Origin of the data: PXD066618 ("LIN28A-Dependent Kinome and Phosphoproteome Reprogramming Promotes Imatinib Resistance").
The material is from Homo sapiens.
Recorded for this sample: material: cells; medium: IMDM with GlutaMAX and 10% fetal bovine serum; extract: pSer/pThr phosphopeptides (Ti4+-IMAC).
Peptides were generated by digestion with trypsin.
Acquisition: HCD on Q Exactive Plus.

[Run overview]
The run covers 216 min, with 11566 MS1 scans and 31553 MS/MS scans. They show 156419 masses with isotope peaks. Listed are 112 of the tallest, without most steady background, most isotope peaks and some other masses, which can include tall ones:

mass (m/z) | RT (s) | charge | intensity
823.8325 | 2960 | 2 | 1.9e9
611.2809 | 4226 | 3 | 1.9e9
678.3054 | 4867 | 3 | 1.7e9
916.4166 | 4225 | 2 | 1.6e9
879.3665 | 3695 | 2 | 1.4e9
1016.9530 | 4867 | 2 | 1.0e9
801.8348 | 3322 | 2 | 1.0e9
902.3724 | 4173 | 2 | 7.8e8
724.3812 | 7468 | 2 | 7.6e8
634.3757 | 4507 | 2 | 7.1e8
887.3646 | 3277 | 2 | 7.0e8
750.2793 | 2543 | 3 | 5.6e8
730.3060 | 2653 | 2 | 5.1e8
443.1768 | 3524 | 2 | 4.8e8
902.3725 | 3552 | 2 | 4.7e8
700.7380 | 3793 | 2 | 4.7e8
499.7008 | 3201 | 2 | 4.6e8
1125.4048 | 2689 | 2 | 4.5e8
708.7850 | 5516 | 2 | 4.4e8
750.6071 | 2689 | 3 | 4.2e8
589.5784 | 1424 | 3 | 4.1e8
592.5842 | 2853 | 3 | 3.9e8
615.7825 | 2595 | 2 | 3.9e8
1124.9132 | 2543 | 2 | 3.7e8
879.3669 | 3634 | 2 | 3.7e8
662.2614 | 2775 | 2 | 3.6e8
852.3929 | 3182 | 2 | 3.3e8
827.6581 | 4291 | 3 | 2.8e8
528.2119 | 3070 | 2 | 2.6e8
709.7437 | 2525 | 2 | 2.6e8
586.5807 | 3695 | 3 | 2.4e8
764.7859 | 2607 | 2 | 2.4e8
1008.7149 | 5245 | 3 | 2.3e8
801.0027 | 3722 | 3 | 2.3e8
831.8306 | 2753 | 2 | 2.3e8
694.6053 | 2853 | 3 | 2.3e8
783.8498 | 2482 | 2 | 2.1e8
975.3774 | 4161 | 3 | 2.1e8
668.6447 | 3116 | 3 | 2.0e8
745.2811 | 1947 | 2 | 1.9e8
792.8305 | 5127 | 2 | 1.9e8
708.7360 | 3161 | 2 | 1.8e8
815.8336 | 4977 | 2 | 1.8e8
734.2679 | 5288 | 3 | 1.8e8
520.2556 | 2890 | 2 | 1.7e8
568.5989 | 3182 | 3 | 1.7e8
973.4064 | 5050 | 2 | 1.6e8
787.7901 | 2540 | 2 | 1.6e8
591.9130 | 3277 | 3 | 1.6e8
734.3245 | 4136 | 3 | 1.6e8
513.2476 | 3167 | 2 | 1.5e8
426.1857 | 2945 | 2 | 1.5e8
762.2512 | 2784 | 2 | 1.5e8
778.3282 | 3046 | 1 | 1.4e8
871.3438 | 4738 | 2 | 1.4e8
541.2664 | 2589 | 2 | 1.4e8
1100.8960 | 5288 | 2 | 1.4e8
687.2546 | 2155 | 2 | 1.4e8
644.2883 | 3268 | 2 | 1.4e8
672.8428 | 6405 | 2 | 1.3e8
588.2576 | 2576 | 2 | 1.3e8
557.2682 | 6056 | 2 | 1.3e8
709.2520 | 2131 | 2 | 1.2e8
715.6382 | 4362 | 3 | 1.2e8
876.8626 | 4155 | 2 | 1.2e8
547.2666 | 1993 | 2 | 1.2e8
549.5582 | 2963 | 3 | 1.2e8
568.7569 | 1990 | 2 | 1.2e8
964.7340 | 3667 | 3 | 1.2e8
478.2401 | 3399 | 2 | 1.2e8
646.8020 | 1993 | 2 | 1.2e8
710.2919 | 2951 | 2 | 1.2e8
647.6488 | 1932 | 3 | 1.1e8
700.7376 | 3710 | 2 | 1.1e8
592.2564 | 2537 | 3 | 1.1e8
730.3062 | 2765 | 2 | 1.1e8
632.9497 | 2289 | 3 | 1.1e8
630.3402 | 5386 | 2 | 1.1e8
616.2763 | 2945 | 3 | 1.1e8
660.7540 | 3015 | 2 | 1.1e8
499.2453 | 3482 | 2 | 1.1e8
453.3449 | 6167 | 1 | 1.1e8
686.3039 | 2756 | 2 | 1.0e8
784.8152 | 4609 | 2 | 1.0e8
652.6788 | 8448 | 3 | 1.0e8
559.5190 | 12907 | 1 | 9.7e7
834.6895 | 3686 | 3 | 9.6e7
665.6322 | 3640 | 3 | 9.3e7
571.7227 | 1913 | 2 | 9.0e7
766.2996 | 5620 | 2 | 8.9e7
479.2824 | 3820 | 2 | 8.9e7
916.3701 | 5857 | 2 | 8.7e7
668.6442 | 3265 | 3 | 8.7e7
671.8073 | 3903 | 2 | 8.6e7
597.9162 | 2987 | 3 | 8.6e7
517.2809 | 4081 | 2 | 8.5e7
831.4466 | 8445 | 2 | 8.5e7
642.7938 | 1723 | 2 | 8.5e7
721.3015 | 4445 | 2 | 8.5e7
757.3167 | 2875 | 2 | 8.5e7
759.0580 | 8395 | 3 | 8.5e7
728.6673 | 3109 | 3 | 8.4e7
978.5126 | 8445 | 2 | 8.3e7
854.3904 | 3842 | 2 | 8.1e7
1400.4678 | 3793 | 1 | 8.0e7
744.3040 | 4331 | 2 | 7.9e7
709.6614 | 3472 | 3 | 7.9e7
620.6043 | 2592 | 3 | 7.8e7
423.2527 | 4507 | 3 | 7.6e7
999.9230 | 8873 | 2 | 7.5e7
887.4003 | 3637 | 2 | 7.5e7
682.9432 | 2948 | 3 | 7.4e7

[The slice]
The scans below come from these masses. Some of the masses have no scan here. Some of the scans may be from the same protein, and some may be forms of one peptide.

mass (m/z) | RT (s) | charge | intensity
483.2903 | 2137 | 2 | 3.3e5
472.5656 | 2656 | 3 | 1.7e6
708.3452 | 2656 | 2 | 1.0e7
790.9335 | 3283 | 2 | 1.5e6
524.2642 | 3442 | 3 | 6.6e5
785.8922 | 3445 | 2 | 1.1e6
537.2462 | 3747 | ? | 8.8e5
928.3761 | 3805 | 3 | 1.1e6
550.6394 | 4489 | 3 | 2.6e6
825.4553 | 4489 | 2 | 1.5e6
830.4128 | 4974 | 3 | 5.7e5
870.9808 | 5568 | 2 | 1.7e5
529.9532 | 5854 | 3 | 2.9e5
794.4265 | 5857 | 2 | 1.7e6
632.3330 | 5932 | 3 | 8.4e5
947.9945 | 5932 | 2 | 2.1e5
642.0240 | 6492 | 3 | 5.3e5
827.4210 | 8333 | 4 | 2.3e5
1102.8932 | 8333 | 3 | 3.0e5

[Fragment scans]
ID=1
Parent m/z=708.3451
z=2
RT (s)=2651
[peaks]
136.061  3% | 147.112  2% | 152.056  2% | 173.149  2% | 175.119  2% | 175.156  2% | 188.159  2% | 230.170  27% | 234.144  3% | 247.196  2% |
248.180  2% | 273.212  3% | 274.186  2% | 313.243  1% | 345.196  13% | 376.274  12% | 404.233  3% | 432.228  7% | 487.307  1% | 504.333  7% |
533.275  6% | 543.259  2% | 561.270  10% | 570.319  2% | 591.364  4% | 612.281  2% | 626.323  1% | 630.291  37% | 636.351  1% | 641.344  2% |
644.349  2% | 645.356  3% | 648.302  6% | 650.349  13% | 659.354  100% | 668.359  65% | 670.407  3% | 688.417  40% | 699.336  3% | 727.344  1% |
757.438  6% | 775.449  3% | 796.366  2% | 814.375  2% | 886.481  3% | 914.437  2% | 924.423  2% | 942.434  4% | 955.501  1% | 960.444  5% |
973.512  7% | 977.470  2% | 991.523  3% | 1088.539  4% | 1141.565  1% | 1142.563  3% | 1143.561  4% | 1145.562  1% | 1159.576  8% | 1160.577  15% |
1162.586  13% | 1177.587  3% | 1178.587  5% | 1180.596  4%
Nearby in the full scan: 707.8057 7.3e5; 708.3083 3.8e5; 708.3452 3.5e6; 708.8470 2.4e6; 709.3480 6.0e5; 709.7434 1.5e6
Peptide: (tmt)-DSES(ph)PSQK(tmt)
Estimated confidence: very high
From: Treacle protein (TCOF1, Q13428)
Annotated peaks: y1 376.274, y2 504.333, y3 591.364, y4 688.417, b1 345.196, b2 432.228, b3 561.270, y2-NH3 487.307, y4-H2O 670.407, y5-H3PO4 757.438, y6-H3PO4 886.481, y7-H3PO4 973.512, b3-H2O 543.259, b4-H3PO4 630.291, b5-H3PO4 727.344, b6-H3PO4 814.375, b7-H3PO4 942.434, a2 404.233, a3 533.275, prec-H3PO4²⁺ 659.354, prec-H2O²⁺ 699.336, intact tag 230.170

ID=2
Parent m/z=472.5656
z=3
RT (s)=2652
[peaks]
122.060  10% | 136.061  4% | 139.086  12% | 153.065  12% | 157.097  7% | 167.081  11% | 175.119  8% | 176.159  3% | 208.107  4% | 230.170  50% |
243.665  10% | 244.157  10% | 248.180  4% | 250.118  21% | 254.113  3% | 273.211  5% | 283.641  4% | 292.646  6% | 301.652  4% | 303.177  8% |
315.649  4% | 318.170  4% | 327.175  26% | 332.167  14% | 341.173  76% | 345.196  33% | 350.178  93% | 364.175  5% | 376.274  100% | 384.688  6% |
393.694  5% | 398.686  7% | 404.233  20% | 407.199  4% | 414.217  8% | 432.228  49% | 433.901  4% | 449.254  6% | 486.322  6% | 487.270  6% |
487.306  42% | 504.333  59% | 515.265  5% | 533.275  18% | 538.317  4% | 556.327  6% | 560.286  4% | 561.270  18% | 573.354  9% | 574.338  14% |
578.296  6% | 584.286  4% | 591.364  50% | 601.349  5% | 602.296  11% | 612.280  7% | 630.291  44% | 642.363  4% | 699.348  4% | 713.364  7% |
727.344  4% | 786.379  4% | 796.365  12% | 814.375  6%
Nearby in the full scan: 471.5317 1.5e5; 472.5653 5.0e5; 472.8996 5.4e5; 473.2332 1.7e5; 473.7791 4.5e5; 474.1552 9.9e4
The same neutral mass as scan 1, at another charge and at about the same time. The peaks in common include that scan's b1, b2, b3, y1, y2 and y3.
Peptide: (tmt)-DSES(ph)PSQK(tmt)
Estimated confidence: very high
From: Treacle protein (TCOF1, Q13428)
Annotated peaks: y1 376.274, y2 504.333, y3 591.364, b1 345.196, b2 432.228, b3 561.270, y2-H2O 486.322, y2-NH3 487.306, y2-NH3²⁺ 244.157, y3-H2O 573.354, y3-NH3 574.338, b2-H2O 414.217, b4-H3PO4 630.291, b5-H3PO4 727.344, b6-H3PO4 814.375, a2 404.233, a3 533.275, intact tag 230.170

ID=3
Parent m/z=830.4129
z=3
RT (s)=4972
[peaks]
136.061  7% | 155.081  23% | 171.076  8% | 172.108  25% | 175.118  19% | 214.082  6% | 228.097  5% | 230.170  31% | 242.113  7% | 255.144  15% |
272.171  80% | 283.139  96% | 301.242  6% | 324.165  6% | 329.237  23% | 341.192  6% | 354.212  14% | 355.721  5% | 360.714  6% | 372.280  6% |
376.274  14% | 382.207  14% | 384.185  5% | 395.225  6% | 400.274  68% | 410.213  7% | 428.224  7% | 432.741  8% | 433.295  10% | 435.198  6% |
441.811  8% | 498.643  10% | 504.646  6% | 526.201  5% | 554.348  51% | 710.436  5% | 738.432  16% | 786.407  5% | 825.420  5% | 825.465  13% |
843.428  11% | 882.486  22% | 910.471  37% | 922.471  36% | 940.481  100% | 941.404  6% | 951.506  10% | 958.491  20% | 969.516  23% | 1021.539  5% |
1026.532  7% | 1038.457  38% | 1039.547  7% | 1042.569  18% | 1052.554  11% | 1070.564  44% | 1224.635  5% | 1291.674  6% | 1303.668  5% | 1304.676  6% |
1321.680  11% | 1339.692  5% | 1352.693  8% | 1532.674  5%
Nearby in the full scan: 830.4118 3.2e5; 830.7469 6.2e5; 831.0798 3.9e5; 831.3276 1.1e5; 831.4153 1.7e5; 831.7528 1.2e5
Peptide: (tmt)-VAPGPSSGSTPGQVPGSSALSS(ph)PR
Estimated confidence: high
From: Neuron navigator 1 (NAV1, Q8NEY1)
Annotated peaks: y1 175.118, y2 272.171, y4 526.201, y9 941.404, y10 1038.457, b1 329.237, b2 400.274, b4 554.348, b6 738.432, b7 825.465, b8 882.486, b9 969.516, b10 1070.564, b12 1224.635, b13 1352.693, y2-NH3 255.144, y3-H3PO4 341.192, y4-H3PO4 428.224, y8-H3PO4 786.407, y9-H3PO4 843.428, y10-H3PO4 940.481, y11-H3PO4 1039.547, y14-H3PO4 1321.680, b9-H2O 951.506, b10-H2O 1052.554, a1 301.242, a2 372.280, a6 710.436, a10 1042.569, internal PG 155.081, internal GPS 242.113, internal PGQ 283.139, internal PGQV 382.207, internal TPGQ 384.185, intact tag 230.170

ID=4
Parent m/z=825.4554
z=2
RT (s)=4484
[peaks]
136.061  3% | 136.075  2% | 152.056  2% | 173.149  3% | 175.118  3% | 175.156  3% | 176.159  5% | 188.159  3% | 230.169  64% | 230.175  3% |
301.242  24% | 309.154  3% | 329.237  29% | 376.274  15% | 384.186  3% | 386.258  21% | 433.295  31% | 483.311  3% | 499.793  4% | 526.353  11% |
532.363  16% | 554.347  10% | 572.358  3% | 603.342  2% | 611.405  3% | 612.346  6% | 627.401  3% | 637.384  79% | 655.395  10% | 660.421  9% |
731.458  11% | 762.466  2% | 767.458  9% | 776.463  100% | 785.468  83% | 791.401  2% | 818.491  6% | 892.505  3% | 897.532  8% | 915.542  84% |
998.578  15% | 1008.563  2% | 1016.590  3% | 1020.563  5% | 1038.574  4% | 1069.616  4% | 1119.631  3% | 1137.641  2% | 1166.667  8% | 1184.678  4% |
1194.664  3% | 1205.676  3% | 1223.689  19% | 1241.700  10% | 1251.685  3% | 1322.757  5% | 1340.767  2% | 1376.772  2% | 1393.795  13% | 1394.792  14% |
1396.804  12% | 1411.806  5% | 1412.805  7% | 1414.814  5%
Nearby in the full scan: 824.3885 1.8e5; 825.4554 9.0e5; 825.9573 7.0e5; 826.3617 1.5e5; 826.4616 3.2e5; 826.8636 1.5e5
Peptide: (tmt)-VGPAT(ph)PSAQVGK(tmt)
Estimated confidence: very high
From: Treacle protein (TCOF1, Q13428)
Annotated peaks: y1 376.274, y2 433.295, y3 532.363, y4 660.421, y5 731.458, y6 818.491, y7 915.542, b1 329.237, b2 386.258, b3 483.311, b4 554.347, y7-H2O 897.532, y8-H3PO4 998.578, y8-H3PO4²⁺ 499.793, y9-H3PO4 1069.616, y10-H3PO4 1166.667, y11-H3PO4 1223.689, y11-H3PO4²⁺ 612.346, b5-H3PO4 637.384, b8-H3PO4 892.505, b9-H3PO4 1020.563, b10-H3PO4 1119.631, a1 301.242, a4 526.353, prec-H3PO4²⁺ 776.463, internal PSAQ 384.186, intact tag 230.169

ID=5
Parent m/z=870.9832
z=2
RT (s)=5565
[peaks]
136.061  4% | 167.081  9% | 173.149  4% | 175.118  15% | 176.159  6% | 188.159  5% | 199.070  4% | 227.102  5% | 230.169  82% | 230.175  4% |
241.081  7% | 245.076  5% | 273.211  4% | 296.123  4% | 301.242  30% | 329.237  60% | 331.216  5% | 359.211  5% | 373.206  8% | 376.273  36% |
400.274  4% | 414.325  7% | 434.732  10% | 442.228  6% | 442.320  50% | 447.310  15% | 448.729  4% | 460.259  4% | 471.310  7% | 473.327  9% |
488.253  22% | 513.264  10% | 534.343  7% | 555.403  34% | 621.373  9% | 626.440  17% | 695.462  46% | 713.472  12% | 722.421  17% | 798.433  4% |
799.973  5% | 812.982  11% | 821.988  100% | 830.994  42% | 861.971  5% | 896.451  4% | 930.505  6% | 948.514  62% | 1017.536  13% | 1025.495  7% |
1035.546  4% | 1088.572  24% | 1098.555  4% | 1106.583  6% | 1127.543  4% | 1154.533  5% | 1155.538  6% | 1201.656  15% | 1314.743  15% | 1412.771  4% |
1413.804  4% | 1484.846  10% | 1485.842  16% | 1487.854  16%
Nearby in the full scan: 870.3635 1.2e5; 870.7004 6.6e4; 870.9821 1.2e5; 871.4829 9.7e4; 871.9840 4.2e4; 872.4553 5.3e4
Peptide: (tmt)-VILAS(ph)PETSSAK(tmt)
Estimated confidence: very high
From: Nuclear receptor subfamily 2 group C member 2 (NR2C2, P49116)
Annotated peaks: y1 376.273, y2 447.310, y3 534.343, y4 621.373, y5 722.421, y7 948.514, b1 329.237, b2 442.320, b3 555.403, b4 626.440, y7-H2O 930.505, y8-H3PO4 1017.536, y9-H3PO4 1088.572, y10-H3PO4 1201.656, y11-H3PO4 1314.743, b5-H3PO4 695.462, a1 301.242, a2 414.325, prec-H3PO4²⁺ 821.988, prec-H2O²⁺ 861.971, internal PE 227.102, intact tag 230.169

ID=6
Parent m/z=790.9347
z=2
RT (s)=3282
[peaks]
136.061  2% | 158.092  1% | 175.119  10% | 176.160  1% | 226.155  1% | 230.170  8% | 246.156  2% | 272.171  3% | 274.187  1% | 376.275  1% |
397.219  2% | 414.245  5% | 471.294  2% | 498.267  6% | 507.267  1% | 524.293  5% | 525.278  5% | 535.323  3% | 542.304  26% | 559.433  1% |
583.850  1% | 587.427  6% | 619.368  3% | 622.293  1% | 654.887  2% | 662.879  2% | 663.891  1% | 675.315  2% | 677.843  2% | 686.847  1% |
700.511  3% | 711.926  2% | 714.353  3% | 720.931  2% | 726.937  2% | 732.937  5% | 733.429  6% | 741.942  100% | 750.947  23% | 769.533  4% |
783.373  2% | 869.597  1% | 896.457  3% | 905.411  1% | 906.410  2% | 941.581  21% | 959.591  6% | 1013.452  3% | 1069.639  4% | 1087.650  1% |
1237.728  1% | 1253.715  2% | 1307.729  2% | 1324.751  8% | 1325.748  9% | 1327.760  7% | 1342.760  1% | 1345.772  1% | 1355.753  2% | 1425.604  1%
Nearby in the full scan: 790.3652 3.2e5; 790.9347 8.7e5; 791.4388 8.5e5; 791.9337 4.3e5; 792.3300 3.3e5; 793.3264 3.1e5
Peptide: (tmt)-K(tmt)LS(ph)GDQPAAR
Estimated confidence: very high
From: Treacle protein (TCOF1, Q13428)
Annotated peaks: y1 175.119, y2 246.156, y4 414.245, y5 542.304, y7 714.353, b1 587.427, b2 700.511, y1-NH3 158.092, y4-NH3 397.219, y5-NH3 525.278, y8-H3PO4 783.373, y9-H3PO4 896.457, b3-H3PO4 769.533, b5-H3PO4 941.581, b5-H3PO4²⁺ 471.294, b6-H3PO4 1069.639, b6-H3PO4²⁺ 535.323, b7-H3PO4²⁺ 583.850, b8-H3PO4 1237.728, b8-H3PO4²⁺ 619.368, b9-H3PO4²⁺ 654.887, a1 559.433, prec-H3PO4²⁺ 741.942, intact tag 230.170

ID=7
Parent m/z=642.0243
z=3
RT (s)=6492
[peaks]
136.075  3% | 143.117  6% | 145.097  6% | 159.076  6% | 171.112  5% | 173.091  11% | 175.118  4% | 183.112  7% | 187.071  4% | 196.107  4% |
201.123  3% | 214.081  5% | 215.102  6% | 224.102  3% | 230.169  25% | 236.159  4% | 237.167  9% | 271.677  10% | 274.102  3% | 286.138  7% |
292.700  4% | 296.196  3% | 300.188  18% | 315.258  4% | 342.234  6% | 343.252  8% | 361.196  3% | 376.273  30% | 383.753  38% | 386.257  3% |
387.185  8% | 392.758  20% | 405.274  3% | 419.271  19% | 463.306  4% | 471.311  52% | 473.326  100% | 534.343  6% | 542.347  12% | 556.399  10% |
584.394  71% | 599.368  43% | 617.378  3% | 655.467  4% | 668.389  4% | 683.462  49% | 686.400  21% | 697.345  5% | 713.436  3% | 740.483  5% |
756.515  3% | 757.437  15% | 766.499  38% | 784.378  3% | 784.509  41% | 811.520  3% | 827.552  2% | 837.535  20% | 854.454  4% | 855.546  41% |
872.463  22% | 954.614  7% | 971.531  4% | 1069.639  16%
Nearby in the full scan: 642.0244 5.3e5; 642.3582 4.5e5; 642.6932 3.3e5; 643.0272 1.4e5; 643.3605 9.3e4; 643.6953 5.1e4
Peptide: (tmt)-IQIVTAVDASGS(ph)PK(tmt)
Estimated confidence: very high
From: Nuclear receptor subfamily 2 group C member 2 (NR2C2, P49116)
Annotated peaks: y1 376.273, y2 473.326, y2²⁺ 237.167, y4 697.345, y5 784.378, b1 343.252, b2 471.311, b3 584.394, b4 683.462, b5 784.509, b6 855.546, b7 954.614, b8 1069.639, y3-H3PO4 542.347, y3-H3PO4²⁺ 271.677, y4-H3PO4 599.368, y4-H3PO4²⁺ 300.188, y5-H3PO4 686.400, y6-H3PO4 757.437, y7-H3PO4 872.463, y8-H3PO4 971.531, b5-H2O 766.499, b6-H2O 837.535, a1 315.258, a3 556.399, a4 655.467, a5 756.515, a6 827.552, internal AV-CO 143.117, internal TA-CO 145.097, internal AS 159.076, internal AV 171.112, internal TA 173.091, internal VT-H2O 183.112, internal DA 187.071, internal VT 201.123, internal VD 215.102, internal DAS 274.102, internal AVD 286.138, internal TAVD 387.185, intact tag 230.169

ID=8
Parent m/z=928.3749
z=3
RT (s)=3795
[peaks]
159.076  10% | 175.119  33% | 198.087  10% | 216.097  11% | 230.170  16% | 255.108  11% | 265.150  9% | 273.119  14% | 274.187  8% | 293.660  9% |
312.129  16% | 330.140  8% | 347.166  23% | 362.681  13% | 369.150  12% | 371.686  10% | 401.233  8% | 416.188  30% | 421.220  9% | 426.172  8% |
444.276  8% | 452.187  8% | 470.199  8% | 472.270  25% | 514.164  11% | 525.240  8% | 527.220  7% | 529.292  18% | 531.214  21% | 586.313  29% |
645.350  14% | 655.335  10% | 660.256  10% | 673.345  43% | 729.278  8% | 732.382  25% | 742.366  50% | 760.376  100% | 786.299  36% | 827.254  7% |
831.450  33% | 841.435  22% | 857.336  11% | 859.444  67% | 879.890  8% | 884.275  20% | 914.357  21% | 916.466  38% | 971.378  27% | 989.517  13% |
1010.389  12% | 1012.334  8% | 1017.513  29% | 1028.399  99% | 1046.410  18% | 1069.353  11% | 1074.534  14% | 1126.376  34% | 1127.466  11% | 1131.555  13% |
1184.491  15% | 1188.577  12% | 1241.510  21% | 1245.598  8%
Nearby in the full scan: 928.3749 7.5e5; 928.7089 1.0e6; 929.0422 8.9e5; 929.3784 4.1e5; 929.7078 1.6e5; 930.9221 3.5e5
Peptide: (tmt)-GGGAGGSSVGTGGGGTGGVGGGAGS(ph)EDS(ph)GDR
Estimated confidence: very high
From: E3 ubiquitin-protein ligase RING1 (RING1, Q06587)
Annotated peaks: y1 175.119, y3 347.166, y4 514.164, b3 401.233, b4 472.270, b5 529.292, b6 586.313, b7 673.345, b8 760.376, b9 859.444, b10 916.466, b11 1017.513, b12 1074.534, b13 1131.555, b14 1188.577, b15 1245.598, y2-NH3 273.119, y3-NH3 330.140, y4-H3PO4 416.188, y5-H3PO4 531.214, y6-H3PO4 660.256, y7-H3PO4 827.254, y8-H3PO4 884.275, y10-H3PO4 1012.334, y11-H3PO4 1069.353, y12-H3PO4 1126.376, b7-H2O 655.335, b8-H2O 742.366, b9-H2O 841.435, a4 444.276, a7 645.350, a8 732.382, a9 831.450, a11 989.517, internal GT 159.076, internal GTG-H2O 198.087, internal GTG 216.097, intact tag 230.170

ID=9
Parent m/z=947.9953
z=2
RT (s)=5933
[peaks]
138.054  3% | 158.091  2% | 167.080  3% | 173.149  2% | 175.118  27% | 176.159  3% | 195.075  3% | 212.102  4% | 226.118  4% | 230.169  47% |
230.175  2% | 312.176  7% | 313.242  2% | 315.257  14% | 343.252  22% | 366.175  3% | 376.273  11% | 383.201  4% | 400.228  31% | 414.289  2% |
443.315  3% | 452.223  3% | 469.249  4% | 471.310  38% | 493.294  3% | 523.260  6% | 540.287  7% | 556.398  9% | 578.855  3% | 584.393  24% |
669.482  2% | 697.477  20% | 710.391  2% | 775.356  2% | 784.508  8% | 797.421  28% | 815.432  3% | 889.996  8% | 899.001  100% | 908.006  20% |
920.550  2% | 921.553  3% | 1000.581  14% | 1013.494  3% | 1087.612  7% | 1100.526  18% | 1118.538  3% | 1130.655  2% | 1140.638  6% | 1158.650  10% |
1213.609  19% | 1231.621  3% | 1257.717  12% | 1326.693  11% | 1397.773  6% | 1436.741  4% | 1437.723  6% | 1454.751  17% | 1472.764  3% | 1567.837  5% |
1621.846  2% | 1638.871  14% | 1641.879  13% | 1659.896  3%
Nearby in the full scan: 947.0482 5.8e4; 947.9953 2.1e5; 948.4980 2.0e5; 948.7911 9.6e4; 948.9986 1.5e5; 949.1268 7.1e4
Peptide: (tmt)-IQIISTDSAVAS(ph)PQR
Estimated confidence: very high
From: Nuclear receptor subfamily 2 group C member 2 (NR2C2, P49116)
Annotated peaks: y1 175.118, y3 400.228, b1 343.252, b2 471.310, b3 584.393, b4 697.477, b5 784.508, b7 1000.581, b8 1087.612, b9 1158.650, b10 1257.717, y1-NH3 158.091, y3-NH3 383.201, y4-H3PO4 469.249, y5-H3PO4 540.287, y7-H3PO4 710.391, y8-H3PO4 797.421, y10-H3PO4 1013.494, y11-H3PO4 1100.526, y12-H3PO4 1213.609, y13-H3PO4 1326.693, y14-H3PO4 1454.751, b9-H2O 1140.638, b12-H3PO4 1397.773, a1 315.257, a2 443.315, a3 556.398, a4 669.482, a9 1130.655, prec-H3PO4²⁺ 899.001, internal PQ 226.118, intact tag 230.169

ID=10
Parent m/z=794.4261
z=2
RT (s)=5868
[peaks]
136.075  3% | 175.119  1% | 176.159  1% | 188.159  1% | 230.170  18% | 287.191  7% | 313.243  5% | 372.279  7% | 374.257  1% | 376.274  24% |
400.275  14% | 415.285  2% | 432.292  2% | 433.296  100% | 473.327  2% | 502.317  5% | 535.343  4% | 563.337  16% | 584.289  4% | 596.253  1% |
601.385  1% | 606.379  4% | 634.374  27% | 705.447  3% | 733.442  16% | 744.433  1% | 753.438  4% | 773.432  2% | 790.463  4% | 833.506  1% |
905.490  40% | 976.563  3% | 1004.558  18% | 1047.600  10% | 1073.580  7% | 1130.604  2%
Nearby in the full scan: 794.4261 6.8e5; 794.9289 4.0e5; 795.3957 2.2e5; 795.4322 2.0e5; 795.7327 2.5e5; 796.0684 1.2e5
Peptide: (tmt)-GIYAVGDVC(triox)GK(tmt)
Estimated confidence: high
From: Glutathione reductase, mitochondrial (GSR, P00390)
Annotated peaks: y1 376.274, y2 433.296, y3 584.289, b1 287.191, b2 400.275, b3 563.337, b4 634.374, b5 733.442, b6 790.463, b7 905.490, b8 1004.558, y2-H2O 415.285, a2 372.279, a3 535.343, a4 606.379, a5 705.447, a8 976.563, immonium Y 136.075, intact tag 230.170

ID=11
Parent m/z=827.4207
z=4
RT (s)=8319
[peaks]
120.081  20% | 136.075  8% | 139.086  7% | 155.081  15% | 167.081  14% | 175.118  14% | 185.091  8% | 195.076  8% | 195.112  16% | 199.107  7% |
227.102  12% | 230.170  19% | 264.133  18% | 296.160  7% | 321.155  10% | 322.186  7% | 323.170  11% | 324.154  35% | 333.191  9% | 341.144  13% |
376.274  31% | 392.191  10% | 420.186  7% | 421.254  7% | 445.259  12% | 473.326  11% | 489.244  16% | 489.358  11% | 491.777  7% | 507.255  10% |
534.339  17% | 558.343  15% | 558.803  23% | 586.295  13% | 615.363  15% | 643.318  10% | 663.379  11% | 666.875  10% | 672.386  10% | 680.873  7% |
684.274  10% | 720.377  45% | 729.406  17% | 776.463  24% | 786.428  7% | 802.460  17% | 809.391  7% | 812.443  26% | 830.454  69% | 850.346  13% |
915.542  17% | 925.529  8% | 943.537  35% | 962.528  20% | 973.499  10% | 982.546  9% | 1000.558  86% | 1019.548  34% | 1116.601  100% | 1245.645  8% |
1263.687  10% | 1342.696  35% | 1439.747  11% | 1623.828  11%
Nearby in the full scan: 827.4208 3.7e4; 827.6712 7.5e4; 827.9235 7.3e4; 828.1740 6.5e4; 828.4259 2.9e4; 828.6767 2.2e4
Peptide: (tmt)-GGTLGGGTLGPPS(ph)PPGAPSPPEPGGEIELVFR
Estimated confidence: very high
From: E3 ubiquitin-protein ligase RING1 (RING1, Q06587)
Annotated peaks: y1 175.118, y2 322.186, y3 421.254, y4 534.339, y5 663.379, y6 776.463, y8 962.528, y9 1019.548, y10 1116.601, y10²⁺ 558.803, y11 1245.645, y12 1342.696, y13 1439.747, y13²⁺ 720.377, y15 1623.828, y19²⁺ 973.499, b3 445.259, b4 558.343, b5 615.363, b6 672.386, b7 729.406, b8 830.454, b9 943.537, b10 1000.558, b8-H2O 812.443, b9-H2O 925.529, b10-H2O 982.546, b13-H3PO4 1263.687, a8 802.460, a9 915.542, internal GP 155.081, internal PS-H2O 167.081, internal PS 185.091, internal PP 195.112, internal PE-CO 199.107, internal PE 227.102, internal PPGA 323.170, internal PPE 324.154, internal EPGG 341.144, internal PPGAPS 507.255, immonium F 120.081, intact tag 230.170

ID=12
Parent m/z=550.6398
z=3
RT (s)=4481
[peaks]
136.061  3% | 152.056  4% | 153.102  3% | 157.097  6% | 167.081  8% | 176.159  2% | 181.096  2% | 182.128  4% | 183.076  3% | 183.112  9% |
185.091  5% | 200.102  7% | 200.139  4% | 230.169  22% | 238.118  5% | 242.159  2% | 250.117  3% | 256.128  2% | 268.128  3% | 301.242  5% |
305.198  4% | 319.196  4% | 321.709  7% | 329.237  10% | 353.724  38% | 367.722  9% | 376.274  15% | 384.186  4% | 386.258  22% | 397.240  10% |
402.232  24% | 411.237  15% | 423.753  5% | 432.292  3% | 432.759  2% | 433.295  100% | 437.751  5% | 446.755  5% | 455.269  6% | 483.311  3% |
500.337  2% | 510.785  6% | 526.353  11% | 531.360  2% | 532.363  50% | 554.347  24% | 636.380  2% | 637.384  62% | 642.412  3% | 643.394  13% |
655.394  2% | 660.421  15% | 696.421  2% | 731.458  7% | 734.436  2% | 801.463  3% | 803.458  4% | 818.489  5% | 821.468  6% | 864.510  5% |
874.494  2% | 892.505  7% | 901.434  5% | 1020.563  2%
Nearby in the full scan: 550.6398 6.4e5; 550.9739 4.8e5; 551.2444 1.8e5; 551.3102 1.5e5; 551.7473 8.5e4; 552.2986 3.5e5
The same neutral mass as scan 4, in a different charge state and at about the same time. Recurring here: that scan's b3, b4, y1, y2, y3, y4, y5 and y6.
Peptide: (tmt)-VGPAT(ph)PSAQVGK(tmt)
Estimated confidence: very high
From: Treacle protein (TCOF1, Q13428)
Annotated peaks: y1 376.274, y2 433.295, y3 532.363, y4 660.421, y5 731.458, y6 818.489, b1 329.237, b2 386.258, b3 483.311, b4 554.347, y4-H2O 642.412, y4-NH3 643.394, y6-NH3 801.463, b5-H3PO4 637.384, b6-H3PO4 734.436, b7-H3PO4 821.468, b7-H2O 901.434, b8-H3PO4 892.505, b9-H3PO4 1020.563, a1 301.242, a4 526.353, internal VG 157.097, internal PS-H2O 167.081, internal PS 185.091, internal AQ 200.102, internal PSA-H2O 238.118, internal PSA 256.128, internal PSAQ 384.186, intact tag 230.169

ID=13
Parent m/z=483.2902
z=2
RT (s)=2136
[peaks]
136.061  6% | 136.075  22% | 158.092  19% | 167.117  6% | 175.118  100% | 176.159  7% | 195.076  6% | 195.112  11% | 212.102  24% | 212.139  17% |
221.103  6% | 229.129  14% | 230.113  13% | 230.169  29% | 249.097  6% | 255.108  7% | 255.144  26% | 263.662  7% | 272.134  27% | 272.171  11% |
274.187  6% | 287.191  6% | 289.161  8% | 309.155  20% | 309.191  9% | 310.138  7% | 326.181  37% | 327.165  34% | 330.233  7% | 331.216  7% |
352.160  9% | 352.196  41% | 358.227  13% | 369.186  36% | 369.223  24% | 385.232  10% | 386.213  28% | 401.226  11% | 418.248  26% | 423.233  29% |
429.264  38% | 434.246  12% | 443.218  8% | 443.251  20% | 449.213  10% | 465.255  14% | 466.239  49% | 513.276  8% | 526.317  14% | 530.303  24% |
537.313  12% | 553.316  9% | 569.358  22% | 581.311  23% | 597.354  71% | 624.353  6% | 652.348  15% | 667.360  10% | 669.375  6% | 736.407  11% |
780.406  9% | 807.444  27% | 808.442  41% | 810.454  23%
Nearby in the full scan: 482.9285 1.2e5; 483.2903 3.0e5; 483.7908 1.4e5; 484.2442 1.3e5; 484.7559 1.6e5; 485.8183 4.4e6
Peptide: (tmt)-GAAPAPPR
Estimated confidence: very high
From: Treacle protein (TCOF1, Q13428)
Annotated peaks: y1 175.118, y2 272.171, y3 369.223, y5 537.313, b1 287.191, b2 358.227, b3 429.264, b4 526.317, b5 597.354, y1-NH3 158.092, y2-NH3 255.144, y3-NH3 352.196, y4-NH3 423.233, a2 330.233, a5 569.358, intact tag 230.169

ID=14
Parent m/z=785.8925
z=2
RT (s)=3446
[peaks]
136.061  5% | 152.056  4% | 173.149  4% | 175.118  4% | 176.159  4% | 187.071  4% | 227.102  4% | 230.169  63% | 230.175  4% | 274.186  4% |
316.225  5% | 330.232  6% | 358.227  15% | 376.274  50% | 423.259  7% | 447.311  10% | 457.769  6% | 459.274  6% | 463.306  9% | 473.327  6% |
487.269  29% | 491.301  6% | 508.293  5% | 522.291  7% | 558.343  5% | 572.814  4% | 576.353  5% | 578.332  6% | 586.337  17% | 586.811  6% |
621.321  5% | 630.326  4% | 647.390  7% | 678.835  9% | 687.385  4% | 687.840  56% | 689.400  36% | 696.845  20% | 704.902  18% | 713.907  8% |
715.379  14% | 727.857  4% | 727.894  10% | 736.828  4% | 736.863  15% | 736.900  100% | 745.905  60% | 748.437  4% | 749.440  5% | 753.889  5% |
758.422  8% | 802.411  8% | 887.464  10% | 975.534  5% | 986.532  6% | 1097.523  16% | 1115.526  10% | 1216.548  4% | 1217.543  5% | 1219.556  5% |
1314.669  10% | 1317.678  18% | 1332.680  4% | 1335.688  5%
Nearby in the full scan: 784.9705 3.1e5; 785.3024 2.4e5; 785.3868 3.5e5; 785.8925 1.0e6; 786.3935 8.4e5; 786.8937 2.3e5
Peptide: (tmt)-QEVES(ph)PTDK(tmt)
Estimated confidence: very high
From: Transcriptional activator Myb (MYB, P10242)
Annotated peaks: y1 376.274, y2 491.301, y4 689.400, b1 358.227, b2 487.269, b3 586.337, b4 715.379, y5-H3PO4 758.422, y6-H3PO4 887.464, y7-H3PO4 986.532, b8-H3PO4 1097.523, a1 330.232, a2 459.274, a3 558.343, a4 687.385, prec-H3PO4²⁺ 736.900, intact tag 230.169

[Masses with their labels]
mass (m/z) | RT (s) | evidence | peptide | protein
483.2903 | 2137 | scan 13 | (tmt)-GAAPAPPR | TCOF1
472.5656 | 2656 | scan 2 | (tmt)-DSES(ph)PSQK(tmt) | TCOF1
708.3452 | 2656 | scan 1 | (tmt)-DSES(ph)PSQK(tmt) | TCOF1
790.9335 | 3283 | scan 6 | (tmt)-K(tmt)LS(ph)GDQPAAR | TCOF1
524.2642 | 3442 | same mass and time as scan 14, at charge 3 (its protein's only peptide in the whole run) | (tmt)-QEVES(ph)PTDK(tmt) | MYB (rests on one peptide)
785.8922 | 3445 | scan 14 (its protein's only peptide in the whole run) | (tmt)-QEVES(ph)PTDK(tmt) | MYB (rests on one peptide)
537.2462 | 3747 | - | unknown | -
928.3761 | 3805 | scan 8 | (tmt)-GGGAGGSSVGTGGGGTGGVGGGAGS(ph)EDS(ph)GDR | RING1
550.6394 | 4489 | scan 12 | (tmt)-VGPAT(ph)PSAQVGK(tmt) | TCOF1
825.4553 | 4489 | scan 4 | (tmt)-VGPAT(ph)PSAQVGK(tmt) | TCOF1
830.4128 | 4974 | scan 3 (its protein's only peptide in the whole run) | (tmt)-VAPGPSSGSTPGQVPGSSALSS(ph)PR | NAV1 (rests on one peptide)
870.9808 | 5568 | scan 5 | (tmt)-VILAS(ph)PETSSAK(tmt) | NR2C2
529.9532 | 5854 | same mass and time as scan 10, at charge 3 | (tmt)-GIYAVGDVC(triox)GK(tmt) | GSR
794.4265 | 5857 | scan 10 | (tmt)-GIYAVGDVC(triox)GK(tmt) | GSR
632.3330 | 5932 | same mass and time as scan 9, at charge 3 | (tmt)-IQIISTDSAVAS(ph)PQR | NR2C2
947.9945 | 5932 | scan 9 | (tmt)-IQIISTDSAVAS(ph)PQR | NR2C2
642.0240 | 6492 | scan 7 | (tmt)-IQIVTAVDASGS(ph)PK(tmt) | NR2C2
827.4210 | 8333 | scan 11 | (tmt)-GGTLGGGTLGPPS(ph)PPGAPSPPEPGGEIELVFR | RING1
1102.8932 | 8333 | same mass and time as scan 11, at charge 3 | (tmt)-GGTLGGGTLGPPS(ph)PPGAPSPPEPGGEIELVFR | RING1

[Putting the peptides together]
- Scans 1, 2, 4, 6, 12 and 13: 4 peptides of Treacle protein (TCOF1, Q13428). These scans cover residues 450-457, 529-540, 1348-1357 and 1468-1475 of its 1488 residues.
- Scans 5, 7 and 9: 3 peptides of Nuclear receptor subfamily 2 group C member 2 (NR2C2, P49116). These scans cover residues 8-22, 35-48 and 64-75 of its 596 residues.
- Scans 8 and 11: 2 peptides of E3 ubiquitin-protein ligase RING1 (RING1, Q06587). These scans cover residues 205-267 of its 406 residues.